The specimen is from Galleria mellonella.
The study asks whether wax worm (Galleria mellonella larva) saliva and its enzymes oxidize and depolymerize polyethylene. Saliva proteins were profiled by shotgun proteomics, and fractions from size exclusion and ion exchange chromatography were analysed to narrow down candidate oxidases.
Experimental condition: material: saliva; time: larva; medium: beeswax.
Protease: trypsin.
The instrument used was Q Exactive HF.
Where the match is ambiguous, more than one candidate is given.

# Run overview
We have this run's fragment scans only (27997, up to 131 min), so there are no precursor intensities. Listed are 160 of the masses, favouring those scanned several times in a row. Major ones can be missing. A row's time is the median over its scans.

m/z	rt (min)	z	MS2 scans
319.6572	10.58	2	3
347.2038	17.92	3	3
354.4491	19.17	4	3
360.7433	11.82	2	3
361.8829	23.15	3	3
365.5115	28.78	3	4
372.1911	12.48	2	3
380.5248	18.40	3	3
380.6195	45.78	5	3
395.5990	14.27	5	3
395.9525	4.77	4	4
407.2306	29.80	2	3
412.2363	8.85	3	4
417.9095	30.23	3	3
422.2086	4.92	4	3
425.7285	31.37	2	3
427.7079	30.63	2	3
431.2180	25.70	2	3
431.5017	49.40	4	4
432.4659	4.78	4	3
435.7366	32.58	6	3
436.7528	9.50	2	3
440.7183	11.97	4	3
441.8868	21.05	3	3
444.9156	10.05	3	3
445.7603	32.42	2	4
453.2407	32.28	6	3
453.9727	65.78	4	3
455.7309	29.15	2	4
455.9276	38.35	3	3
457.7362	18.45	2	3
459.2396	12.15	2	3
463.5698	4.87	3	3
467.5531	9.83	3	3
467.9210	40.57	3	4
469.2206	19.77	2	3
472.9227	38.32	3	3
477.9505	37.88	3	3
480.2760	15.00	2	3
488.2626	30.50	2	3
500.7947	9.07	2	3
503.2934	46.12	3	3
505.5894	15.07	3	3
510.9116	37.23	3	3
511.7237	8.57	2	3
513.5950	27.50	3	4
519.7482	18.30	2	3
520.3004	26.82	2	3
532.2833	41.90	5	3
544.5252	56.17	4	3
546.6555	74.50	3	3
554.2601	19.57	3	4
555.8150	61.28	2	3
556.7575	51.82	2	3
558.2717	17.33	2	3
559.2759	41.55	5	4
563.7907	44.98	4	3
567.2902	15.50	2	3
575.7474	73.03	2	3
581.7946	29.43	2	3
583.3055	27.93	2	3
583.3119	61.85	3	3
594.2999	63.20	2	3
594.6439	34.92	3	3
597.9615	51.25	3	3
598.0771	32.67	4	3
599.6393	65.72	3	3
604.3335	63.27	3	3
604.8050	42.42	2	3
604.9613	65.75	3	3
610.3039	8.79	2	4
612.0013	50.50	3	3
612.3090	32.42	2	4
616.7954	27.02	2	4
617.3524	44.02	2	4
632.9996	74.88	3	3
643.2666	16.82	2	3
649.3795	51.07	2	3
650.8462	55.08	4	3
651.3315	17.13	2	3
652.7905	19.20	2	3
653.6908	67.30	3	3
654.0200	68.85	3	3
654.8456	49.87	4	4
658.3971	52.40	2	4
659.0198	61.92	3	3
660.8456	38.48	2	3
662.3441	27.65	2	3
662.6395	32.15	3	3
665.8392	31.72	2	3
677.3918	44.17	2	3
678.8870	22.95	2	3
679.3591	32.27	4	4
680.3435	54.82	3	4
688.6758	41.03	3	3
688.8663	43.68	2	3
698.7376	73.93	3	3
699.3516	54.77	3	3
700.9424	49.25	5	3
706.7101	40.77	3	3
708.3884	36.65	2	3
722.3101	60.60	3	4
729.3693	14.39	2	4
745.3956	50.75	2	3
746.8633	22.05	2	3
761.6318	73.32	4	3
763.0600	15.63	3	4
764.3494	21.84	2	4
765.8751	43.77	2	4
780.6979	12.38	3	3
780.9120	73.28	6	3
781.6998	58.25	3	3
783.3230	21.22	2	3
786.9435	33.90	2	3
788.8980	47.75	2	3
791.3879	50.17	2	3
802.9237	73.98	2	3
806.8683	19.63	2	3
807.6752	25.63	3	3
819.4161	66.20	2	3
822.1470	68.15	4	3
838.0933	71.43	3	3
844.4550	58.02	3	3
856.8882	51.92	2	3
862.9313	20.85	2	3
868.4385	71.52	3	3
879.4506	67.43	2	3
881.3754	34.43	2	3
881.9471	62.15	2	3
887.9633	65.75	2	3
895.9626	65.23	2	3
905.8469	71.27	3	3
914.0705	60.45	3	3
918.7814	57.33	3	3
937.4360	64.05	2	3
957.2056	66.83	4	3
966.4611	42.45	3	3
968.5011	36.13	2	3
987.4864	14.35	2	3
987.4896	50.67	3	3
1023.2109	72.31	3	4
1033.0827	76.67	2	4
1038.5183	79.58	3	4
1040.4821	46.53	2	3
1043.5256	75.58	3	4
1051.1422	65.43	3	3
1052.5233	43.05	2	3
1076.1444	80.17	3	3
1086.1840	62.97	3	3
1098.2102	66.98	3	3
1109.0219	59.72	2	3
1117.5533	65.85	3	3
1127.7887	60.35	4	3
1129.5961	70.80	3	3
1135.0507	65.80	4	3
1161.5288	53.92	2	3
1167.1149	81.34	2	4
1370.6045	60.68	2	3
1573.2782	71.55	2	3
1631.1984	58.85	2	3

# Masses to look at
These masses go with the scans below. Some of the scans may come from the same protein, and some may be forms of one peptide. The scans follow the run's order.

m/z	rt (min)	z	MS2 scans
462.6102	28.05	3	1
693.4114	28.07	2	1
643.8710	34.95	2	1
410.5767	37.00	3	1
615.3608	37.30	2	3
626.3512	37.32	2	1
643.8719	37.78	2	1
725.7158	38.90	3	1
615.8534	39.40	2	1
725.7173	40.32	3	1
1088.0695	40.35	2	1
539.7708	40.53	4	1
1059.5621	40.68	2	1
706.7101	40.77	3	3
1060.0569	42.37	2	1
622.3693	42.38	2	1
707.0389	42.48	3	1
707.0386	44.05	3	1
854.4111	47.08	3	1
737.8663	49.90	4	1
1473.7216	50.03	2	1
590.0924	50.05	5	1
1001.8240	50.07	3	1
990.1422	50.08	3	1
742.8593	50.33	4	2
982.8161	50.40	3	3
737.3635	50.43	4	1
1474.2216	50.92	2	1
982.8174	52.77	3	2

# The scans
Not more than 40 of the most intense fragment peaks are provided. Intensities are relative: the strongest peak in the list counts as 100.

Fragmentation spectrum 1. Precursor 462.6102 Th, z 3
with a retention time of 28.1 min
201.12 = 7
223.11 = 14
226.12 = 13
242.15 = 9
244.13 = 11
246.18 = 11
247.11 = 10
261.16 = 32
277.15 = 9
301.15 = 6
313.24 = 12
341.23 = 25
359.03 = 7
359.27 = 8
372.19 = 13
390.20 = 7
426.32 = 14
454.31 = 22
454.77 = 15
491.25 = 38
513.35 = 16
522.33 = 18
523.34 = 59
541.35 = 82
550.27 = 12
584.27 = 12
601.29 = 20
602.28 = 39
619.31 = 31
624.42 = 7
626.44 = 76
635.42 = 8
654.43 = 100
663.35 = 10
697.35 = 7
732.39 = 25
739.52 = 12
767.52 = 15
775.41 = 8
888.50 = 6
Fragment ions:
b6: 654.43
b5: 541.35
a6: 626.44
b5-H2O: 523.34
y5-NH3: 602.28
y4: 491.25
y2: 261.16
y5: 619.31
y6: 732.39
b3: 341.23
b4: 454.31
y5-H2O: 601.29
a5: 513.35
b7: 767.52
a4: 426.32
y3-H2O: 372.19
a7: 739.52
a3: 313.24
y2-NH3: 244.13
internal-LQ: 242.15
y3: 390.20
internal-IS: 201.12
y5-H2O++: 301.15
Likeliest peptide: RAIISLLQTENK
Conf.: firm

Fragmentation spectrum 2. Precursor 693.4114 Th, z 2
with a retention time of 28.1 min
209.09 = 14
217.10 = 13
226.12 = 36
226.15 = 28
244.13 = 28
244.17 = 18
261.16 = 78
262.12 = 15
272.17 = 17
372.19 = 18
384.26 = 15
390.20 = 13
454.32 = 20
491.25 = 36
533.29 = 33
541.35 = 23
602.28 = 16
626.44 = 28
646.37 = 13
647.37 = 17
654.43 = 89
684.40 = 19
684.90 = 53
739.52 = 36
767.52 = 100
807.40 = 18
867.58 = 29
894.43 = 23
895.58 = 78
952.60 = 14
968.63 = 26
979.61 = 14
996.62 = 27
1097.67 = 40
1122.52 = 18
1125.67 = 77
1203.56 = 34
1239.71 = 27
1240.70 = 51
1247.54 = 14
Same neutral mass as scan 1, in a different charge state and at about the same time. Recurring here: scan 1's b4, b5, b6, b7, y2, y3 and y4.
Fragment ions:
b7: 767.52
b6: 654.43
b8: 895.58
y2: 261.16
b10: 1125.67
precursor-NH3++: 684.90
a10: 1097.67
y4: 491.25
a7: 739.52
a8: 867.58
a6: 626.44
y2-NH3: 244.13
b11: 1239.71
b9: 996.62
a9: 968.63
b5: 541.35
b4: 454.32
precursor-H2O++: 684.40
y3-H2O: 372.19
y5-NH3: 602.28
b7++: 384.26
y3: 390.20
Likeliest peptide: RAIISLLQTENK
Conf.: firm

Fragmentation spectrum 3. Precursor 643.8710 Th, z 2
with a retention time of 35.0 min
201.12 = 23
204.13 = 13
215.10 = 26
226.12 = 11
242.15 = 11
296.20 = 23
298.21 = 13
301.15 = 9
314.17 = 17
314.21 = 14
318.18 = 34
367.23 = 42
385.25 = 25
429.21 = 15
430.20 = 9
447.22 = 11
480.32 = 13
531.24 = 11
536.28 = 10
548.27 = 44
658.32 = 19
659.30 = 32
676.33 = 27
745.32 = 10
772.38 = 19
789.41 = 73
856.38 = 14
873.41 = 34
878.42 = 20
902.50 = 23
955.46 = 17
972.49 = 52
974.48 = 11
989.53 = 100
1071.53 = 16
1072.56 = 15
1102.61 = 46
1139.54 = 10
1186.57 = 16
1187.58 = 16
Fragment ions: none
Likeliest peptide: unknown

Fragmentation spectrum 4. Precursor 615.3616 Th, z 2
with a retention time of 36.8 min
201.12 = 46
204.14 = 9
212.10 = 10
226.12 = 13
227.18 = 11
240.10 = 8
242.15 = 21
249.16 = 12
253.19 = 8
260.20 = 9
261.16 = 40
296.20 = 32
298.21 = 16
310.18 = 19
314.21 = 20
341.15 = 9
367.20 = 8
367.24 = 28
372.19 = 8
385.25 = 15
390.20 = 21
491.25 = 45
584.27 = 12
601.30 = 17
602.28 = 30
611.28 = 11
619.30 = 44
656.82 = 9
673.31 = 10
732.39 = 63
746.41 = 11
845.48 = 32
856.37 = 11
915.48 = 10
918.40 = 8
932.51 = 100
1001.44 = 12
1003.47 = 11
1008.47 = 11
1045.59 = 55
Compared with scan 2, this peptide measures about 156.10 Da lighter. Recurring here: scan 2's y2, y3 and y4. Moved by the same mass: scan 2's b4 to 298.21 (b3 here), b5 to 385.25 (b4 here).
Fragment ions:
y8: 932.51
y6: 732.39
y9: 1045.59
internal-IS: 201.12
y4: 491.25
y5: 619.30
y2: 261.16
internal-IIS-H2O: 296.20
y7: 845.48
y5-NH3: 602.28
b4-H2O: 367.24
internal-LQ: 242.15
y3: 390.20
internal-IIS: 314.21
y5-H2O: 601.30
b3: 298.21
b4: 385.25
internal-II: 227.18
y8-NH3: 915.48
y3-H2O: 372.19
Likeliest peptide: AIISLLQTENK
Conf.: firm

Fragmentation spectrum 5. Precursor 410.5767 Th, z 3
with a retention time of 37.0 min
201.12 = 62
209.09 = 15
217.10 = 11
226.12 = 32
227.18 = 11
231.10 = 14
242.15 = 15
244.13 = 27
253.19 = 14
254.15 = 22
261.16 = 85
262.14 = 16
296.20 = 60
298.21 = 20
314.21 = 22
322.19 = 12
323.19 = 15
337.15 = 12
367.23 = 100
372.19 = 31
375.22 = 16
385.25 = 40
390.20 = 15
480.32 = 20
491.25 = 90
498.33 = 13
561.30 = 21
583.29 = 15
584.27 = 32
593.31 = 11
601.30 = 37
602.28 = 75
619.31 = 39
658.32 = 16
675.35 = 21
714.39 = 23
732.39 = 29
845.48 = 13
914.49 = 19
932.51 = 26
The same neutral mass as scan 4, in a different charge state and at about the same time. The peaks in common include scan 4's b4, y2, y3, y4, y5, y6, y7 and y8.
Fragment ions:
b4-H2O: 367.23
y4: 491.25
y2: 261.16
y5-NH3: 602.28
internal-IS: 201.12
internal-IIS-H2O: 296.20
b4: 385.25
y5: 619.31
y5-H2O: 601.30
y3-H2O: 372.19
y6: 732.39
y2-NH3: 244.13
y8: 932.51
y6-H2O: 714.39
internal-IIS: 314.21
b5-H2O: 480.32
b3: 298.21
y8-H2O: 914.49
y3: 390.20
internal-LQ: 242.15
internal-TE: 231.10
b5: 498.33
y7: 845.48
internal-II: 227.18
Likeliest peptide: AIISLLQTENK
Conf.: firm

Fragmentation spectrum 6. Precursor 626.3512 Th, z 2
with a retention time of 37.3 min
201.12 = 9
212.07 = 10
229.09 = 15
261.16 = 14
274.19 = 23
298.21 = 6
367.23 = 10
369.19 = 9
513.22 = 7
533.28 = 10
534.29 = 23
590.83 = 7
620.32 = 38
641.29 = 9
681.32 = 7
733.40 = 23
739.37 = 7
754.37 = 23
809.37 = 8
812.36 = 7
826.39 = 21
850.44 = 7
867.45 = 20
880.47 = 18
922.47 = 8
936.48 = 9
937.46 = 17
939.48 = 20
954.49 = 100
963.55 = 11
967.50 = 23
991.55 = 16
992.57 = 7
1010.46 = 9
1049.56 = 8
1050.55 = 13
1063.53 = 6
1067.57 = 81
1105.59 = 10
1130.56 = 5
Relative to scan 4, the neutral mass is about 21.98 Da heavier. Recurring here: scan 4's b3 and y2. Moved by the same mass: scan 4's y5 to 641.29, y6 to 754.37, y7 to 867.45, y8 to 954.49, y9 to 1067.57.
Fragment ions:
y8: 954.49
y9: 1067.57
y6: 754.37
y9++: 534.29
y7: 867.45
y8-NH3: 937.46
b9: 991.55
y2: 261.16
y9-NH3: 1050.55
a9: 963.55
b4-H2O: 367.23
b10: 1105.59
y5: 641.29
y8-H2O: 936.48
internal-IS: 201.12
y9-H2O: 1049.56
y10++: 590.83
b3: 298.21
Likeliest peptide: AIISLLQTENK and a sodium ion in place of a proton (+21.982 Da), position not fixed by the fragments
Conf.: good

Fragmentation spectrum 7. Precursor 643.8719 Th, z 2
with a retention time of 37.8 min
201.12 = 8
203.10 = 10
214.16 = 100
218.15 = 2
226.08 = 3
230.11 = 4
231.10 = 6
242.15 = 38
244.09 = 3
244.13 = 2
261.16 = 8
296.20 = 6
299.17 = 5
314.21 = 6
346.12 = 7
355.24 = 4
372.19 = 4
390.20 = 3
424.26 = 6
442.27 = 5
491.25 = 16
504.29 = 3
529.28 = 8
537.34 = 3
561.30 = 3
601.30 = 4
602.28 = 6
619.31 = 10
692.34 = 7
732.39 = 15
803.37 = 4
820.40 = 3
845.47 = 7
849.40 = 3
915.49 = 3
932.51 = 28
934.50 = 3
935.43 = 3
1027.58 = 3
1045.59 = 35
Relative to scan 4, the neutral mass is about 57.02 Da heavier. Recurring here: that scan's y2, y3, y4, y5, y6, y7, y8 and y9. Moved by the same mass: scan 4's b3 to 355.24, b4 to 442.27.
Fragment ions:
a2: 214.16
b2: 242.15
y9: 1045.59
y8: 932.51
y4: 491.25
y6: 732.39
internal-TE-CO: 203.10
y5: 619.31
y2: 261.16
internal-IS: 201.12
y7: 845.47
internal-IIS-H2O: 296.20
internal-IIS: 314.21
b4-H2O: 424.26
internal-TE: 231.10
y5-NH3: 602.28
b4: 442.27
b3: 355.24
y5-H2O: 601.30
internal-QT: 230.11
y3-H2O: 372.19
y9-H2O: 1027.58
internal-EN-H2O: 226.08
b5-H2O: 537.34
y3: 390.20
internal-EN: 244.09
y2-NH3: 244.13
Likeliest peptide: [Carbamidomethyl]-AIISLLQTENK
Conf.: fair

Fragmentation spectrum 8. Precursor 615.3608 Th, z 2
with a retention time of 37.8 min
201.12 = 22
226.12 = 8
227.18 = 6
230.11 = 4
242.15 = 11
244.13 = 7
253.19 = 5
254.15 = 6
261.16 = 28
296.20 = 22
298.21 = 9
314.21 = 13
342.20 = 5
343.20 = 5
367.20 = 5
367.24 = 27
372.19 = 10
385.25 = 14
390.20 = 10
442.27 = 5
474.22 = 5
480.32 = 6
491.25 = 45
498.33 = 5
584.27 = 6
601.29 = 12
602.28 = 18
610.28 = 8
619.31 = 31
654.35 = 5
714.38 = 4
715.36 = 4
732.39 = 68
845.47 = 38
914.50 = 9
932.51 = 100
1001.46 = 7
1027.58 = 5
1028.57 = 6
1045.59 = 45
Same neutral mass as scan 5, at another charge. Shared peaks include that scan's b5, y2, y3, y4, y5, y6, y7 and y8.
Fragment ions:
y8: 932.51
y6: 732.39
y9: 1045.59
y4: 491.25
y7: 845.47
y5: 619.31
y2: 261.16
b4-H2O: 367.24
internal-IS: 201.12
internal-IIS-H2O: 296.20
y5-NH3: 602.28
b4: 385.25
internal-IIS: 314.21
y5-H2O: 601.29
internal-LQ: 242.15
y3: 390.20
y3-H2O: 372.19
b3: 298.21
y8-H2O: 914.50
y2-NH3: 244.13
b5-H2O: 480.32
internal-II: 227.18
y9-NH3: 1028.57
internal-LQT: 343.20
b5: 498.33
y9-H2O: 1027.58
y4-NH3: 474.22
internal-SLLQ: 442.27
y6-NH3: 715.36
y6-H2O: 714.38
internal-QT: 230.11
Likeliest peptide: AIISLLQTENK
Conf.: firm

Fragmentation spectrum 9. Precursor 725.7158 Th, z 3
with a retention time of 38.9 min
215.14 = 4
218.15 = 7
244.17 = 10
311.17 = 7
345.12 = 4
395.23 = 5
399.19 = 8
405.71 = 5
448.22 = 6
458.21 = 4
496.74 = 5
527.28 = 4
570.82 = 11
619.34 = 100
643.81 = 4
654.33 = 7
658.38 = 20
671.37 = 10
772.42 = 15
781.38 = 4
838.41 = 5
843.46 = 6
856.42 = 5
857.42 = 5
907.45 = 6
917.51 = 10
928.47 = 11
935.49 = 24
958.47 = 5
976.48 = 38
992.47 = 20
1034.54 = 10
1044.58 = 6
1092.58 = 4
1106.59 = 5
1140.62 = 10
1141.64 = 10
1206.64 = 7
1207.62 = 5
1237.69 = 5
Fragment ions:
y8: 935.49
y6: 658.38
y7: 772.42
y9: 1034.54
internal-PTAE: 399.19
y11: 1206.64
internal-AVYN: 448.22
b7 M+1: 857.42
b7-H2O: 838.41
b7: 856.42
b17++: 958.47
Likeliest peptide: [Carbamidomethyl]-EQGKNELITAVYNPTAEIK
Conf.: speculative
Also possible: EQGK[Carbamidomethyl]NELITAVYNPTAEIK (speculative)

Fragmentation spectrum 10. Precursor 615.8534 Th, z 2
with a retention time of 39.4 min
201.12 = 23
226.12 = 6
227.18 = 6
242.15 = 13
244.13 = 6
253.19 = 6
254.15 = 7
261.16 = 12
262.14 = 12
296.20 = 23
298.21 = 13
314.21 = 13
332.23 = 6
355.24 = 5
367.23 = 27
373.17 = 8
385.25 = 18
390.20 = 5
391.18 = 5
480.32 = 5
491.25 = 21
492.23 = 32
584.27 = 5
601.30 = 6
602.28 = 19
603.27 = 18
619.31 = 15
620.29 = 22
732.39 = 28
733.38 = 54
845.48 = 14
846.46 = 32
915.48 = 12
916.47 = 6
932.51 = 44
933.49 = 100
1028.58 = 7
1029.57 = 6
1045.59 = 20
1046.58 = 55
Relative to scan 4, the neutral mass is about 0.98 Da heavier. Shared peaks include that scan's b3 and b4. Shifted by that mass: scan 4's y2 to 262.14, y3 to 391.18, y4 to 492.23, y5 to 620.29, y6 to 733.38.
Fragment ions:
y8: 933.49
y9: 1046.58
y6: 733.38
y4: 492.23
y7: 846.46
b4-H2O: 367.23
internal-IS: 201.12
internal-IIS-H2O: 296.20
y5: 620.29
y5-H2O: 602.28
y5-NH3: 603.27
b4: 385.25
internal-IIS: 314.21
b3: 298.21
internal-LQ: 242.15
y2: 262.14
y8-H2O: 915.48
y3-H2O: 373.17
internal-II: 227.18
y2-H2O: 244.13
y8-NH3: 916.47
b5-H2O: 480.32
y3: 391.18
internal-LLQ: 355.24
Likeliest peptide: AIISLLQTEN[Deamidated]K
Conf.: fair
Also possible: AIISLLQ[Deamidated]TENK (speculative)

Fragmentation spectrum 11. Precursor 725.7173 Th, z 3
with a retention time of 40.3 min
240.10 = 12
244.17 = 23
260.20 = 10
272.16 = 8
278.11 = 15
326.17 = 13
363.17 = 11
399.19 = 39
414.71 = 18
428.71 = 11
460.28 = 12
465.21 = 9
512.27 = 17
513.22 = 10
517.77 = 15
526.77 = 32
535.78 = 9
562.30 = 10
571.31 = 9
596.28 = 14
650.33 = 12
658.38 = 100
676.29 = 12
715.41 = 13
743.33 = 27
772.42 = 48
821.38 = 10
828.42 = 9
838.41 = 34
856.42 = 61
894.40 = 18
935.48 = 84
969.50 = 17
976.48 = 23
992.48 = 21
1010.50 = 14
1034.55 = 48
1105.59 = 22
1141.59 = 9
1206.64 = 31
Fragment ions:
y6: 658.38
y8: 935.48
b7: 856.42
y9: 1034.55
y7: 772.42
internal-PTAE: 399.19
b7-H2O: 838.41
b9-H2O++: 526.77
y11: 1206.64
b6: 743.33
y10: 1105.59
b8: 969.50
internal-PTAEI: 512.27
internal-YN: 278.11
b5-H2O: 596.28
y4: 460.28
b2-H2O: 240.10
b7++: 428.71
b6-H2O++: 363.17
y2: 260.20
b10-H2O++: 562.30
a7: 828.42
b10: 1141.59
b9++: 535.78
y5-H2O++: 272.16
Likeliest peptide: EQGK[Carbamidomethyl]NELITAVYNPTAEIK
Conf.: tentative

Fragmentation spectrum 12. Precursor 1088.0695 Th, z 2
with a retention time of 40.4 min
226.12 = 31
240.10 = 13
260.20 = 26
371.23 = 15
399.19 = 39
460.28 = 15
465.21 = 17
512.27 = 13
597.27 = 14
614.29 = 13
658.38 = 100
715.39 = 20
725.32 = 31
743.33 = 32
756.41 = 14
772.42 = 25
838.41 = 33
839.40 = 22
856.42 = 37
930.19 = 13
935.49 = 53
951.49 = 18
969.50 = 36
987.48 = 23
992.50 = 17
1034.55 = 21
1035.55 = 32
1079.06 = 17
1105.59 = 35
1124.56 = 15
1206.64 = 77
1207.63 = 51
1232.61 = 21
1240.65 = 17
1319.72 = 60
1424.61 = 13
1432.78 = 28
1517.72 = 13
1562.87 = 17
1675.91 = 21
Fragment ions:
y6: 658.38
y11: 1206.64
y12: 1319.72
y8: 935.49
internal-PTAE: 399.19
b7: 856.42
b8: 969.50
y10: 1105.59
b7-H2O: 838.41
b6: 743.33
b6-H2O: 725.32
y2: 260.20
y7: 772.42
b7-NH3: 839.40
y9: 1034.55
y15: 1675.91
b8-H2O: 951.49
b11: 1240.65
precursor-H2O++: 1079.06
y3-H2O: 371.23
b10-NH3: 1124.56
y4: 460.28
b5-NH3: 597.27
b5: 614.29
internal-PTAEI: 512.27
b2-H2O: 240.10
Likeliest peptide: EQGK[Carbamidomethyl]NELITAVYNPTAEIK
Conf.: tentative
Also possible: [Carbamidomethyl]-EQGKNELITAVYNPTAEIK (speculative)

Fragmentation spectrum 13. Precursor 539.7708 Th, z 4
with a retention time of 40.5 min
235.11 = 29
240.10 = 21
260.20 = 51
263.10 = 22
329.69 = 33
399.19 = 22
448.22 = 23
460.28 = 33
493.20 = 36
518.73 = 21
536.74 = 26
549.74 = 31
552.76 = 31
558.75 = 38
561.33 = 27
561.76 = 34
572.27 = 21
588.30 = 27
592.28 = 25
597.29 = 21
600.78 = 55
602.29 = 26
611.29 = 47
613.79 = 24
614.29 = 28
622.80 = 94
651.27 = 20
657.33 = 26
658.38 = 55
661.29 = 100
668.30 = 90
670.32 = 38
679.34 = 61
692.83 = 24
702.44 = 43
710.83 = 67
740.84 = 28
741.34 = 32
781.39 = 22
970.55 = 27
Fragment ions: none
Likeliest peptide: no confident match

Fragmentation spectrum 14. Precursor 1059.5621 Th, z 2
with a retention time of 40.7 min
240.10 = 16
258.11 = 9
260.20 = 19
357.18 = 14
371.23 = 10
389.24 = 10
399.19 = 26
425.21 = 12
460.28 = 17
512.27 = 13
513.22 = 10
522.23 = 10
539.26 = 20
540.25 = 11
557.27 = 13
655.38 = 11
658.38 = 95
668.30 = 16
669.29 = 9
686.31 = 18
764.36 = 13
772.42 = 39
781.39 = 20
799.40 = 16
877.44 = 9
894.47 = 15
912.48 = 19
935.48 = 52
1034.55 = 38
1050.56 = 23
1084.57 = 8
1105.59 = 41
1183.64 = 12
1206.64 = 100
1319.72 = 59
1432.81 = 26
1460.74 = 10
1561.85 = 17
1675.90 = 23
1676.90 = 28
Fragment ions:
y11: 1206.64
y6: 658.38
y12: 1319.72
y8: 935.48
y10: 1105.59
y7: 772.42
y9: 1034.55
y15 M+1: 1676.90
internal-PTAE: 399.19
y13: 1432.81
y15: 1675.90
precursor-H2O++: 1050.56
b5-H2O: 539.26
b7-H2O: 781.39
y2: 260.20
b8: 912.48
b6: 686.31
y14: 1561.85
y4: 460.28
b7: 799.40
b2-H2O: 240.10
b6-H2O: 668.30
b8-H2O: 894.47
internal-NEL: 357.18
internal-PTAEI: 512.27
b5: 557.27
b4-H2O: 425.21
b11: 1183.64
y3-H2O: 371.23
b13: 1460.74
y3: 389.24
b2: 258.11
b6-NH3: 669.29
b10: 1084.57
Likeliest peptide: EQGKNELITAVYNPTAEIK
Conf.: firm

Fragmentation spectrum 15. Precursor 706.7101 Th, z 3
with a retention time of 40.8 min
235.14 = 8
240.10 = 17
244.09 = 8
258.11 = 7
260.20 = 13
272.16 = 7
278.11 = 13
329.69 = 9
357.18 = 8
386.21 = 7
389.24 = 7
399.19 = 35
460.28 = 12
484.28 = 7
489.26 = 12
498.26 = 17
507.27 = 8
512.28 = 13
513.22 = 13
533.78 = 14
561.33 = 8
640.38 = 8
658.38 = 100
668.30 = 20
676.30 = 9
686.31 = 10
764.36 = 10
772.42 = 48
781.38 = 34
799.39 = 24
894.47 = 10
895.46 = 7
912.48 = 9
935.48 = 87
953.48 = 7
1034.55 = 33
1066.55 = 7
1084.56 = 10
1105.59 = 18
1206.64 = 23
The same neutral mass as scan 14, at another charge and at about the same time. Shared peaks include scan 14's y3, y4, y6, y7, y8, y9, y10 and y11.
Fragment ions:
y6: 658.38
y8: 935.48
y7: 772.42
internal-PTAE: 399.19
b7-H2O: 781.38
y9: 1034.55
b7: 799.39
y11: 1206.64
b6-H2O: 668.30
y10: 1105.59
b9-H2O++: 498.26
b2-H2O: 240.10
b10-H2O++: 533.78
y2: 260.20
internal-PTAEI: 512.28
internal-YN: 278.11
y4: 460.28
b6: 686.31
b8-H2O: 894.47
b10: 1084.56
b8: 912.48
y6++: 329.69
internal-NEL: 357.18
b9++: 507.27
internal-NE: 244.09
y5: 561.33
b2: 258.11
b10-H2O: 1066.55
b8-NH3: 895.46
y5-H2O++: 272.16
y3: 389.24
Likeliest peptide: EQGKNELITAVYNPTAEIK
Conf.: firm

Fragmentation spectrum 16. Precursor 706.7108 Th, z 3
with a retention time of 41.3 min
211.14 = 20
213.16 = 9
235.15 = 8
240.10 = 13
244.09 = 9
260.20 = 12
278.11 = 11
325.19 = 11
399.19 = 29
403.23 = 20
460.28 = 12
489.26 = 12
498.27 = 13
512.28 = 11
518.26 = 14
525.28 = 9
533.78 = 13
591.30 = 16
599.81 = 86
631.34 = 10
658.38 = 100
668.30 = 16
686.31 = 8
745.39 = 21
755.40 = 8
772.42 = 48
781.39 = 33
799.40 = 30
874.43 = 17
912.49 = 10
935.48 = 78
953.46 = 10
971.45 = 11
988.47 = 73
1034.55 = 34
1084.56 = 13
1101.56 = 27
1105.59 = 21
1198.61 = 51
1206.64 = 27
Same neutral mass as scan 14, in a different charge state. Recurring here: scan 14's y2, y4, y6, y7, y8, y9, y10 and y11.
Fragment ions:
y6: 658.38
y8: 935.48
y7: 772.42
y9: 1034.55
b7-H2O: 781.39
b7: 799.40
internal-PTAE: 399.19
y11: 1206.64
y10: 1105.59
b6-H2O: 668.30
b2-H2O: 240.10
b9-H2O++: 498.27
b10-H2O++: 533.78
b10: 1084.56
y2: 260.20
y4: 460.28
internal-YN: 278.11
b8: 912.49
internal-NE: 244.09
b6: 686.31
y7-NH3: 755.40
Likeliest peptide: EQGKNELITAVYNPTAEIK
Conf.: firm

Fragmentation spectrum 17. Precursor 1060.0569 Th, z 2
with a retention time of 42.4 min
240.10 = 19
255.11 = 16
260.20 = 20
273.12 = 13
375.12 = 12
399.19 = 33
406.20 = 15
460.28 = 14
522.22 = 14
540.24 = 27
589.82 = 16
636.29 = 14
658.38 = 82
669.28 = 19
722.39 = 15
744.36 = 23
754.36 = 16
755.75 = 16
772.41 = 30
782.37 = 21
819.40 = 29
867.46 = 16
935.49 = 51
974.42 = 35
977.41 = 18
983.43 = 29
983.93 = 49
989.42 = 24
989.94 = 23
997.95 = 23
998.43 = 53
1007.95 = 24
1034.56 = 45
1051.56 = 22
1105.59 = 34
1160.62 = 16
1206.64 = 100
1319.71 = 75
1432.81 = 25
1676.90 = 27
Relative to scan 16, the neutral mass is about 0.99 Da heavier. Shared peaks include scan 16's y2, y4, y6, y7, y8, y9, y10 and y11.
Fragment ions:
y11: 1206.64
y6: 658.38
y12: 1319.71
y8: 935.49
y9: 1034.56
y10: 1105.59
internal-PTAE: 399.19
y7: 772.41
y15: 1676.90
b5-H2O: 540.24
y13: 1432.81
precursor-NH3++: 1051.56
b7-H2O: 782.37
y2: 260.20
b6-H2O: 669.28
b2-H2O: 240.10
y4: 460.28
Likeliest peptide: EQGKN[Deamidated]ELITAVYNPTAEIK
Conf.: good

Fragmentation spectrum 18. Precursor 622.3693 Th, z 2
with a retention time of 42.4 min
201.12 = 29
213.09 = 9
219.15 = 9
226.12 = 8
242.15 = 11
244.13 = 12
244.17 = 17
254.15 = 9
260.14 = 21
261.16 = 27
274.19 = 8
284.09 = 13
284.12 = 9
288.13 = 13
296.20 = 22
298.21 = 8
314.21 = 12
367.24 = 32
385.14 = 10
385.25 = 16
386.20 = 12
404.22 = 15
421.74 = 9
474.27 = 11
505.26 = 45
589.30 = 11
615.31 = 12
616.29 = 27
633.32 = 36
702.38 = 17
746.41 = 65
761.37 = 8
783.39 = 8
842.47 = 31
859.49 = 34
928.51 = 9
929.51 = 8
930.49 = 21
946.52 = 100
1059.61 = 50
Compared with scan 4, the neutral mass is about 14.02 Da heavier. Recurring here: that scan's b3, b4 and y2. Moved by the same mass: that scan's y3 to 404.22, y4 to 505.26, y5 to 633.32, y6 to 746.41, y7 to 859.49.
Fragment ions:
y8: 946.52
y6: 746.41
y9: 1059.61
y4: 505.26
y5: 633.32
y7: 859.49
b4-H2O: 367.24
y7-NH3: 842.47
internal-IS: 201.12
y5-NH3: 616.29
y2: 261.16
internal-IIS-H2O: 296.20
b4: 385.25
y3: 404.22
internal-IIS: 314.21
y3-H2O: 386.20
y5-H2O: 615.31
y2-NH3: 244.13
internal-LQ: 242.15
y8-H2O: 928.51
y7-NH3++: 421.74
b3: 298.21
Likeliest peptide: AIISLLQTE[Methyl]NK
Conf.: good

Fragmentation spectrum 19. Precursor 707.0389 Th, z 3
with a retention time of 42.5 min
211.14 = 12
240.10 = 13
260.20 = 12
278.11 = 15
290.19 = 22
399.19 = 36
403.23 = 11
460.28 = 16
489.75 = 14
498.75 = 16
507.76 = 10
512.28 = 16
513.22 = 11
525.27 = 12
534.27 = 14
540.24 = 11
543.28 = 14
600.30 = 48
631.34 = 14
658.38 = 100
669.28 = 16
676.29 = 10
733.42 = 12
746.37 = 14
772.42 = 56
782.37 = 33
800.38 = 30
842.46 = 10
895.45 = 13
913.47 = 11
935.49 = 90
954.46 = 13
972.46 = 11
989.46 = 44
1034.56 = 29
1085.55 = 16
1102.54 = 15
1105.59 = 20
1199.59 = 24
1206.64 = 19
Same neutral mass as scan 17, in a different charge state and at about the same time. Shared peaks include that scan's y2, y4, y6, y7, y8, y9, y10 and y11.
Fragment ions:
y6: 658.38
y8: 935.49
y7: 772.42
internal-PTAE: 399.19
b7-H2O: 782.37
b7: 800.38
y9: 1034.56
y10: 1105.59
y11: 1206.64
b9-H2O++: 498.75
b10: 1085.55
b6-H2O: 669.28
y4: 460.28
internal-PTAEI: 512.28
internal-YN: 278.11
b10++: 543.28
b10-H2O++: 534.27
b2-H2O: 240.10
b8-H2O: 895.45
y2: 260.20
b5-H2O: 540.24
b8: 913.47
b9++: 507.76
Likeliest peptide: EQGKN[Deamidated]ELITAVYNPTAEIK
Conf.: good

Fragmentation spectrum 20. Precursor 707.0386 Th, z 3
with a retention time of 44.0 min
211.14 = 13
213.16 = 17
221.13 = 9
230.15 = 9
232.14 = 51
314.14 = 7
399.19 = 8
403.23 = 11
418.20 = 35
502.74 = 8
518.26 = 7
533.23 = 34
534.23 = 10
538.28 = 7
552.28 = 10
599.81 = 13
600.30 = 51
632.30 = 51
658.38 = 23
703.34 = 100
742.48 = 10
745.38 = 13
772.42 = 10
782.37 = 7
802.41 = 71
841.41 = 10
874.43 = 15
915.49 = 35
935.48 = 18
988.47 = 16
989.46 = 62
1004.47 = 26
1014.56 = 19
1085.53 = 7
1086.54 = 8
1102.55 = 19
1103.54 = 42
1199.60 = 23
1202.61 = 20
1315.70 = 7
Fragment ions:
y6: 658.38
y8: 935.48
y7: 772.42
b10 M+1: 1086.54
b10: 1085.53
b7-H2O: 782.37
Likeliest peptide: EQGKN[Deamidated]ELITAVYNPTAEIK
Conf.: tentative
Also possible: EQ[Deamidated]GKNELITAVYNPTAEIK (speculative)

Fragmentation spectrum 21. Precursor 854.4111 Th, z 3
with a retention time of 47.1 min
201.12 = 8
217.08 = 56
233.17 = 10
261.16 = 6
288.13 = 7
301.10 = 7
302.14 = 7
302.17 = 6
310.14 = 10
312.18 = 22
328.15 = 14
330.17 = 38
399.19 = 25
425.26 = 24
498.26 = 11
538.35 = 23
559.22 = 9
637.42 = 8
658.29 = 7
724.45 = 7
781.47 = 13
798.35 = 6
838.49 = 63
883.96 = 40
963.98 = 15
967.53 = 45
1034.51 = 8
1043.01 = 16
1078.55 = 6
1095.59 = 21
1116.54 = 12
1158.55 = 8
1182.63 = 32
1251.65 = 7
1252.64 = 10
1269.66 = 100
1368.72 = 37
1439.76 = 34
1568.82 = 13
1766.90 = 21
Fragment ions:
y12: 1269.66
y8: 838.49
b2: 217.08
y9: 967.53
y17++: 883.96
b3: 330.17
y13: 1368.72
y14: 1439.76
y11: 1182.63
internal-PTEA: 399.19
y3: 425.26
y4: 538.35
y2: 312.18
y17: 1766.90
y10: 1095.59
y20++: 1043.01
y18++: 963.98
internal-PTE: 328.15
y7: 781.47
y15: 1568.82
y21++: 1116.54
internal-PTEAV: 498.26
y12-NH3: 1252.64
internal-PTE-H2O: 310.14
y5: 637.42
y6: 724.45
y12-H2O: 1251.65
internal-TEA: 302.14
y4-NH3++: 261.16
a3: 302.17
Likeliest peptide: TDIFGTC[Carbamidomethyl]PTEAVSSQEGGSVLLHR
Conf.: good

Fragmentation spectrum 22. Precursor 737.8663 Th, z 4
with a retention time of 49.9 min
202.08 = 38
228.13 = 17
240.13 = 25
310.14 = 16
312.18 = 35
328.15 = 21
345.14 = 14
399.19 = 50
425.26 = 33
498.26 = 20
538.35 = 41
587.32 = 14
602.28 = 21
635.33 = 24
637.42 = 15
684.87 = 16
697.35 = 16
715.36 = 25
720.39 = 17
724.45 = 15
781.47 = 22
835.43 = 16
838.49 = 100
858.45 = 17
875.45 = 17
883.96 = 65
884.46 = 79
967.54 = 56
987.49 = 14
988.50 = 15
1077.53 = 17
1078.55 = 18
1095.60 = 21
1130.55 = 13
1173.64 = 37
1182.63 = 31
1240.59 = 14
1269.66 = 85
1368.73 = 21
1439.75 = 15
Fragment ions:
y8: 838.49
y12: 1269.66
y17++ M+1: 884.46
y17++: 883.96
y9: 967.54
internal-PTEA: 399.19
y4: 538.35
internal-GGS: 202.08
y2: 312.18
y3: 425.26
y11: 1182.63
b3-H2O: 240.13
b7: 715.36
y12++: 635.33
y7: 781.47
y10: 1095.60
b6: 602.28
internal-PTE: 328.15
y13: 1368.73
internal-PTEAV: 498.26
internal-VQ: 228.13
y14++: 720.39
y17-NH3++: 875.45
internal-PTE-H2O: 310.14
y16++: 835.43
b7-H2O: 697.35
y13++: 684.87
y5: 637.42
y14: 1439.75
y6: 724.45
internal-QTD: 345.14
Likeliest peptide: ASVQTDIFGTC[Carbamidomethyl]PTEAVSSQEGGSVLLHR with an M+2 precursor
Conf.: firm

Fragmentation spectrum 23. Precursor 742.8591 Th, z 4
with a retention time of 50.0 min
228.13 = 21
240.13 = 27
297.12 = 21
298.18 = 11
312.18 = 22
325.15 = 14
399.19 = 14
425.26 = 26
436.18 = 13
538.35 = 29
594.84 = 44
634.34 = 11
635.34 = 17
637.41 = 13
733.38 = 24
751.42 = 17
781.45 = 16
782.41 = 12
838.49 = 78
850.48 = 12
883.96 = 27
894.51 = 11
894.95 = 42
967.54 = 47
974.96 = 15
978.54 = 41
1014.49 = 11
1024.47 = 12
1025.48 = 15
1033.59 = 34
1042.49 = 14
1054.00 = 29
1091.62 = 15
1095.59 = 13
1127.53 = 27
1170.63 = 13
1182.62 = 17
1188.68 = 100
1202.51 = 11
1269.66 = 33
Against scan 21, this peptide measures about 407.20 Da heavier. The peaks in common include that scan's y3, y4, y5, y8, y9, y10, y11 and y12.
Fragment ions:
y8: 838.49
y9: 967.54
y17++: 894.95
y12: 1269.66
y4: 538.35
y20++: 1054.00
y21++: 1127.53
b3-H2O: 240.13
y3: 425.26
y2: 312.18
internal-VQ: 228.13
y12++: 635.34
y11: 1182.62
y18++: 974.96
y19++: 1025.48
y10: 1095.59
y5: 637.41
Likeliest peptide: ASVQTDIFGTC[Carbamidomethyl]PTEAVSSQEGGSVLLHR + a sodium ion in place of a proton (+21.982 Da) (site open)
Conf.: good

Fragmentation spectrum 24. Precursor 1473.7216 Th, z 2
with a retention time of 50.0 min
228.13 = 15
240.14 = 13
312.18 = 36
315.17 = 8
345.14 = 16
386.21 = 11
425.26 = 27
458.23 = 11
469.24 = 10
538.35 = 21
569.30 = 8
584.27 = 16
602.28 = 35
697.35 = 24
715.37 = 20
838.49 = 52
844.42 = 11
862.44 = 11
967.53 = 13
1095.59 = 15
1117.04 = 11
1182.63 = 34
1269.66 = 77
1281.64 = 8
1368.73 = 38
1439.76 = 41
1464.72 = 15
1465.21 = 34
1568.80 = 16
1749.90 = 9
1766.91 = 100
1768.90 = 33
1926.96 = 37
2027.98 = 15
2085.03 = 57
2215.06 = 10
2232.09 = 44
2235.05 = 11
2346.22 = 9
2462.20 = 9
Compared with scan 23, this peptide measures about 21.98 Da lighter. Recurring here: scan 23's y2, y3, y4, y8, y9, y10, y11 and y12.
Fragment ions:
y17: 1766.91
y12: 1269.66
y20: 2085.03
y8: 838.49
y21: 2232.09
y14: 1439.76
y13: 1368.73
y18: 1926.96
y2: 312.18
b6: 602.28
y11: 1182.63
precursor-NH3++: 1465.21
y3: 425.26
b7-H2O: 697.35
y4: 538.35
b7: 715.37
y15: 1568.80
b6-H2O: 584.27
internal-QTD: 345.14
y19: 2027.98
precursor-H2O++: 1464.72
internal-VQ: 228.13
y10: 1095.59
y9: 967.53
b3-H2O: 240.14
b4: 386.21
internal-QTDI: 458.23
b8-H2O: 844.42
b8: 862.44
y21-NH3: 2215.06
b5-H2O: 469.24
y17-NH3: 1749.90
internal-SVQ: 315.17
Likeliest peptide: ASVQTDIFGTC[Carbamidomethyl]PTEAVSSQEGGSVLLHR
Conf.: firm

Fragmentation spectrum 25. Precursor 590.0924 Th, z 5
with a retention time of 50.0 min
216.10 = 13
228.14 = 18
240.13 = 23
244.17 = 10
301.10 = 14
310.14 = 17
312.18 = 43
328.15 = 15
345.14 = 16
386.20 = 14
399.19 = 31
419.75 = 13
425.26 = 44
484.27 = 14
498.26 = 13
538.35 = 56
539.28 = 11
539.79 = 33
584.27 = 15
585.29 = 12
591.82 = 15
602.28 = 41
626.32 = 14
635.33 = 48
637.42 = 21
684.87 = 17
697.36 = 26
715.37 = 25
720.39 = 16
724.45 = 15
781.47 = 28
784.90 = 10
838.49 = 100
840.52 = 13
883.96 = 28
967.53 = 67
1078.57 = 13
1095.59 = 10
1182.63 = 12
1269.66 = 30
The same neutral mass as scan 24, at another charge and at about the same time. Recurring here: scan 24's y2, y3, y4, y8, y9, y10, y11 and y12.
Fragment ions:
y8: 838.49
y9: 967.53
y4: 538.35
y12++: 635.33
y3: 425.26
y2: 312.18
b6: 602.28
y10-NH3++: 539.79
internal-PTEA: 399.19
y12: 1269.66
y7: 781.47
y17++: 883.96
b7-H2O: 697.36
b7: 715.37
b3-H2O: 240.13
y5: 637.42
internal-VQ: 228.14
internal-PTE-H2O: 310.14
y13++: 684.87
y14++: 720.39
internal-QTD: 345.14
b6-H2O: 584.27
y6: 724.45
y11++: 591.82
internal-PTE: 328.15
y9++: 484.27
b4: 386.20
y10-NH3: 1078.57
y8++: 419.75
internal-PTEAV: 498.26
internal-SQ: 216.10
y11: 1182.63
internal-PTEAVS: 585.29
y10: 1095.59
y15++: 784.90
Likeliest peptide: ASVQTDIFGTC[Carbamidomethyl]PTEAVSSQEGGSVLLHR
Conf.: firm

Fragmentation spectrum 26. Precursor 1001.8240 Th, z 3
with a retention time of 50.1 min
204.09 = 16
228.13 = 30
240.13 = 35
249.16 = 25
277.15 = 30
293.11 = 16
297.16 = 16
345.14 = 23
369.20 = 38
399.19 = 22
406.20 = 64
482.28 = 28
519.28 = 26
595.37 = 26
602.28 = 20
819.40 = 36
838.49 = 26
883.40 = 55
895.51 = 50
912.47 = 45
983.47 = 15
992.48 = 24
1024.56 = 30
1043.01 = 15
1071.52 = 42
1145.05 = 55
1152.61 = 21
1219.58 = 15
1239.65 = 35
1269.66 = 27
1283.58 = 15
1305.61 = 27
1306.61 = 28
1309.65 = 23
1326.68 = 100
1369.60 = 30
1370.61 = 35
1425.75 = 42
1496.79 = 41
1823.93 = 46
Against scan 24, this peptide measures about 57.02 Da heavier. Shared peaks include scan 24's b6. Moved by the same mass: that scan's y2 to 369.20, y3 to 482.28, y4 to 595.37, y8 to 895.51, y9 to 1024.56.
Fragment ions:
y12: 1326.68
y21++: 1145.05
y8: 895.51
y17: 1823.93
y17++: 912.47
y13: 1425.75
y20++: 1071.52
y14: 1496.79
y2: 369.20
y11: 1239.65
b3-H2O: 240.13
internal-VQ: 228.13
y9: 1024.56
y3: 482.28
y7: 838.49
y4: 595.37
y18++: 992.48
internal-QTD: 345.14
internal-PTEA: 399.19
y10: 1152.61
b6: 602.28
y19++: 1043.01
y18-H2O++: 983.47
Likeliest peptide: ASVQTDIFGTC[Carbamidomethyl]PTEAVSSQEGGSVLLH[Carbamidomethyl]R
Conf.: fair

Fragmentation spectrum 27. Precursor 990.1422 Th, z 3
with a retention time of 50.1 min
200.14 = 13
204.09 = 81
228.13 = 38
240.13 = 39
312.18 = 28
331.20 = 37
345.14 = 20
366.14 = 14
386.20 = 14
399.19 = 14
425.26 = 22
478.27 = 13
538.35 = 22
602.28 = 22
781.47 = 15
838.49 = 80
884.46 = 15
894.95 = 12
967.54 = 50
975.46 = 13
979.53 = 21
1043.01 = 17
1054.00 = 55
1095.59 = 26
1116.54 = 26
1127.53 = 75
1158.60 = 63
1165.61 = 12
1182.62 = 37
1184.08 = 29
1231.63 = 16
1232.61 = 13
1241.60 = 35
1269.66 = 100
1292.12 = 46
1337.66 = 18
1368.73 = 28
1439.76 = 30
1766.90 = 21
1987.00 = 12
Fragment ions: none
Likeliest peptide: no confident match

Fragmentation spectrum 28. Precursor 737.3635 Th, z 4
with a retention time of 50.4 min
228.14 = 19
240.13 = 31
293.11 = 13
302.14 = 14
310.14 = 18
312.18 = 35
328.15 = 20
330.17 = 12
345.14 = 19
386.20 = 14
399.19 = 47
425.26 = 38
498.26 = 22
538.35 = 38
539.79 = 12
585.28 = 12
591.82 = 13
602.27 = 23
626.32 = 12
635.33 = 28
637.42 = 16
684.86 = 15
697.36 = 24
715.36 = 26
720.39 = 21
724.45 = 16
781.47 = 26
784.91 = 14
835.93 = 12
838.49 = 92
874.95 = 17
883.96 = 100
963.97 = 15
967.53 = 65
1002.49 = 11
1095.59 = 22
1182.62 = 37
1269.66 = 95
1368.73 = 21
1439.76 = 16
Same neutral mass as scan 25, in a different charge state and at about the same time. Recurring here: that scan's y11, y11++, y12, y12++, y13++, y14++, y15++ and y17++.
Fragment ions:
y17++: 883.96
y12: 1269.66
y8: 838.49
y9: 967.53
internal-PTEA: 399.19
y4: 538.35
y3: 425.26
y11: 1182.62
y2: 312.18
b3-H2O: 240.13
y12++: 635.33
b7: 715.36
y7: 781.47
b7-H2O: 697.36
b6: 602.27
y10: 1095.59
internal-PTEAV: 498.26
y13: 1368.73
y14++: 720.39
internal-PTE: 328.15
internal-VQ: 228.14
internal-QTD: 345.14
internal-PTE-H2O: 310.14
y17-H2O++: 874.95
y5: 637.42
y6: 724.45
y14: 1439.76
y18++: 963.97
y13++: 684.86
y15++: 784.91
internal-TEA: 302.14
b4: 386.20
y11++: 591.82
y10-NH3++: 539.79
y12-H2O++: 626.32
internal-TDI: 330.17
b10-H2O: 1002.49
Likeliest peptide: ASVQTDIFGTC[Carbamidomethyl]PTEAVSSQEGGSVLLHR
Conf.: firm

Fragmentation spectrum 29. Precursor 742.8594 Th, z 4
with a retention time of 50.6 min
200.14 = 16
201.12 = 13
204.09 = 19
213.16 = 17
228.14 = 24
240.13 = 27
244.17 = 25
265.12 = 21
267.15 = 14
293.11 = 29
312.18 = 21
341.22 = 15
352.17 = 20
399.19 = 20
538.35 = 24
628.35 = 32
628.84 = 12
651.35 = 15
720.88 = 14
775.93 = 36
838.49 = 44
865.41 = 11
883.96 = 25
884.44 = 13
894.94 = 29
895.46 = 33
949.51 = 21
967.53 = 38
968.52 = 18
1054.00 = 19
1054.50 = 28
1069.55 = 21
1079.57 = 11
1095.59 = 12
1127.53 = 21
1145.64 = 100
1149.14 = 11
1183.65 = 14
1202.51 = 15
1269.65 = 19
Fragment ions:
y8: 838.49
y9: 967.53
y17++: 894.94
y20++ M+1: 1054.50
b3-H2O: 240.13
y4: 538.35
y9-H2O: 949.51
y2: 312.18
y21++: 1127.53
y20++: 1054.00
y12: 1269.65
y10: 1095.59
Likeliest peptide: ASVQTDIFGTC[Carbamidomethyl]PTEAVSSQEGGSVLLHR + a sodium ion in place of a proton (+21.982 Da) (site open)
Conf.: tentative

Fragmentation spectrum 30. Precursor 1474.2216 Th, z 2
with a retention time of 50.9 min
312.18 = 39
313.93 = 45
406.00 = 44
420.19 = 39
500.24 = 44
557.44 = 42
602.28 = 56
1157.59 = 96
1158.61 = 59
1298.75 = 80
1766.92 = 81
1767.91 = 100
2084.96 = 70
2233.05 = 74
Fragment ions:
y17: 1766.92
y20: 2084.96
b6: 602.28
y2: 312.18
Likeliest peptide: ASVQTDIFGTC[Carbamidomethyl]PTEAVSSQEGGSVLLHR with an M+1 precursor
Conf.: tentative
Also possible: ASVQTDIFGTC[Carbamidomethyl]PTEAVSSQ[Deamidated]EGGSVLLHR (speculative)

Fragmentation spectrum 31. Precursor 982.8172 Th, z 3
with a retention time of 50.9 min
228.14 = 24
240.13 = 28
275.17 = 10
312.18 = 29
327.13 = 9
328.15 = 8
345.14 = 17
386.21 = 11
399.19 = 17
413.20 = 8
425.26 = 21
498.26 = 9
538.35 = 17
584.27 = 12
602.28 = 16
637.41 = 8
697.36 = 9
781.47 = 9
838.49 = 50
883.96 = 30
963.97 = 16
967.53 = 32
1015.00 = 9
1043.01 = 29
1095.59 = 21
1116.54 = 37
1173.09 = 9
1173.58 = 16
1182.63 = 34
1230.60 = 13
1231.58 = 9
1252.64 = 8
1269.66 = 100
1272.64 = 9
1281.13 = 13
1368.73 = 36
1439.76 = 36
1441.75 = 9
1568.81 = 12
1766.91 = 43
The same neutral mass as scan 24, in a different charge state. Recurring here: that scan's y9, y10, y11, y12, y13, y14, y15 and y17.
Fragment ions:
y12: 1269.66
y8: 838.49
y17: 1766.91
y21++: 1116.54
y13: 1368.73
y14: 1439.76
y11: 1182.63
y9: 967.53
y17++: 883.96
y2: 312.18
y20++: 1043.01
b3-H2O: 240.13
internal-VQ: 228.14
y10: 1095.59
y3: 425.26
y4: 538.35
internal-PTEA: 399.19
internal-QTD: 345.14
b6: 602.28
y18++: 963.97
y22++ M+1: 1173.58
y24++: 1281.13
y23++: 1230.60
y15: 1568.81
b6-H2O: 584.27
b4: 386.21
y22++: 1173.09
y7: 781.47
internal-QTD-H2O: 327.13
internal-PTEAV: 498.26
b7-H2O: 697.36
internal-PTE: 328.15
y12-NH3: 1252.64
y5: 637.41
Likeliest peptide: ASVQTDIFGTC[Carbamidomethyl]PTEAVSSQEGGSVLLHR
Conf.: firm

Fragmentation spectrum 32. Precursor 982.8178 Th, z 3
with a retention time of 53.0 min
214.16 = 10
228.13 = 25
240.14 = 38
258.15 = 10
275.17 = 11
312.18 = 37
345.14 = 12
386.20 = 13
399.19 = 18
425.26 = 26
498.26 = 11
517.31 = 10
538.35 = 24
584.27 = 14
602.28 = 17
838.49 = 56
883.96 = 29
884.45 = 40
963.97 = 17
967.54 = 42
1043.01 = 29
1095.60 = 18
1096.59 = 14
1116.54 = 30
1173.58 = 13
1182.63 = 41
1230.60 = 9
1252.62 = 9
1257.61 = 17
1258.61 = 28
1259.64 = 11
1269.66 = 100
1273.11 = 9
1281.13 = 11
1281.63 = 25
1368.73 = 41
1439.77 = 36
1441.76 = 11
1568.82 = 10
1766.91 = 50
The same precursor as scan 31, but 2 min later. Recurring here: scan 31's y15, y17, y17++, y18++, y20++, y21++, y23++ and y24++.
Fragment ions:
y12: 1269.66
y8: 838.49
y17: 1766.91
y9: 967.54
y13: 1368.73
y11: 1182.63
b3-H2O: 240.14
y2: 312.18
y14: 1439.77
y21++: 1116.54
y20++: 1043.01
y17++: 883.96
y3: 425.26
y24++ M+1: 1281.63
internal-VQ: 228.13
y4: 538.35
y10: 1095.60
internal-PTEA: 399.19
b6: 602.28
y18++: 963.97
b6-H2O: 584.27
b4: 386.20
internal-QTD: 345.14
internal-PTEAV: 498.26
y24++: 1281.13
b3: 258.15
y15: 1568.82
y12-NH3: 1252.62
y23++: 1230.60
Likeliest peptide: ASVQTDIFGTC[Carbamidomethyl]PTEAVSSQEGGSVLLHR
Conf.: firm

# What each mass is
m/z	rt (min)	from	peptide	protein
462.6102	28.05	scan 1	RAIISLLQTENK	Apolipophorin isoform X1 (A0A6J1X726)
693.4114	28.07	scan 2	RAIISLLQTENK	Apolipophorin isoform X1 (A0A6J1X726)
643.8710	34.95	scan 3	unlabelled	-
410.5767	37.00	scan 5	AIISLLQTENK	Apolipophorin isoform X1 (A0A6J1X726)
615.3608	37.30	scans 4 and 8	AIISLLQTENK	Apolipophorin isoform X1 (A0A6J1X726)
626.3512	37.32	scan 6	AIISLLQTENK with a sodium ion in place of a proton (+21.982 Da) (unlocalised)	Apolipophorin isoform X1 (A0A6J1X726)
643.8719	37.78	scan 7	[Carbamidomethyl]-AIISLLQTENK (uncertain)	Apolipophorin isoform X1 (A0A6J1X726), if the peptide is right
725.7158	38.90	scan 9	[Carbamidomethyl]-EQGKNELITAVYNPTAEIK (only a guess)	Apolipophorin isoform X1 (A0A6J1X726), if the peptide is right
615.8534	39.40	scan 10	AIISLLQTEN[Deamidated]K (uncertain)	Apolipophorin isoform X1 (A0A6J1X726), if the peptide is right
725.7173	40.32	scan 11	EQGK[Carbamidomethyl]NELITAVYNPTAEIK (uncertain)	Apolipophorin isoform X1 (A0A6J1X726), if the peptide is right
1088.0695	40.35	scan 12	EQGK[Carbamidomethyl]NELITAVYNPTAEIK (uncertain)	Apolipophorin isoform X1 (A0A6J1X726), if the peptide is right
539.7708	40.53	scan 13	unlabelled	-
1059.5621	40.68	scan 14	EQGKNELITAVYNPTAEIK	Apolipophorin isoform X1 (A0A6J1X726)
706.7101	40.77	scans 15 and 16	EQGKNELITAVYNPTAEIK	Apolipophorin isoform X1 (A0A6J1X726)
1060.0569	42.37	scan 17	EQGKN[Deamidated]ELITAVYNPTAEIK	Apolipophorin isoform X1 (A0A6J1X726)
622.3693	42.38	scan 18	AIISLLQTE[Methyl]NK	Apolipophorin isoform X1 (A0A6J1X726)
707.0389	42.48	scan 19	EQGKN[Deamidated]ELITAVYNPTAEIK	Apolipophorin isoform X1 (A0A6J1X726)
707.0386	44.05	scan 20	EQGKN[Deamidated]ELITAVYNPTAEIK (only a guess)	Apolipophorin isoform X1 (A0A6J1X726), if the peptide is right
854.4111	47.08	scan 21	TDIFGTC[Carbamidomethyl]PTEAVSSQEGGSVLLHR	Apolipophorin isoform X1 (A0A6J1X726)
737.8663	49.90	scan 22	ASVQTDIFGTC[Carbamidomethyl]PTEAVSSQEGGSVLLHR with an M+2 precursor	Apolipophorin isoform X1 (A0A6J1X726)
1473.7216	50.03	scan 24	ASVQTDIFGTC[Carbamidomethyl]PTEAVSSQEGGSVLLHR	Apolipophorin isoform X1 (A0A6J1X726)
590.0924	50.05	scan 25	ASVQTDIFGTC[Carbamidomethyl]PTEAVSSQEGGSVLLHR	Apolipophorin isoform X1 (A0A6J1X726)
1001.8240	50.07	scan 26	ASVQTDIFGTC[Carbamidomethyl]PTEAVSSQEGGSVLLH[Carbamidomethyl]R (uncertain)	Apolipophorin isoform X1 (A0A6J1X726), if the peptide is right
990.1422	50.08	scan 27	unlabelled	-
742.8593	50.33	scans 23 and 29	ASVQTDIFGTC[Carbamidomethyl]PTEAVSSQEGGSVLLHR with a sodium ion in place of a proton (+21.982 Da) (unlocalised)	Apolipophorin isoform X1 (A0A6J1X726)
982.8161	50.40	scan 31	ASVQTDIFGTC[Carbamidomethyl]PTEAVSSQEGGSVLLHR	Apolipophorin isoform X1 (A0A6J1X726)
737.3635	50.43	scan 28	ASVQTDIFGTC[Carbamidomethyl]PTEAVSSQEGGSVLLHR	Apolipophorin isoform X1 (A0A6J1X726)
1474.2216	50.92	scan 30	ASVQTDIFGTC[Carbamidomethyl]PTEAVSSQEGGSVLLHR with an M+1 precursor (uncertain)	Apolipophorin isoform X1 (A0A6J1X726), if the peptide is right
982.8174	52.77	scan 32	ASVQTDIFGTC[Carbamidomethyl]PTEAVSSQEGGSVLLHR	Apolipophorin isoform X1 (A0A6J1X726)

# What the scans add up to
- Scans 1, 2, 4, 5, 6, 8, 14, 15, 16, 17, 18, 19, 21, 22, 23, 24, 25, 28, 31 and 32: 5 peptides of Apolipophorin isoform X1 (LOC113521068, A0A6J1X726). These scans cover residues 141-180 and 191-209 of its 3305 residues. Scans 7, 9, 10, 11, 12, 20, 26, 29 and 30 may belong here too.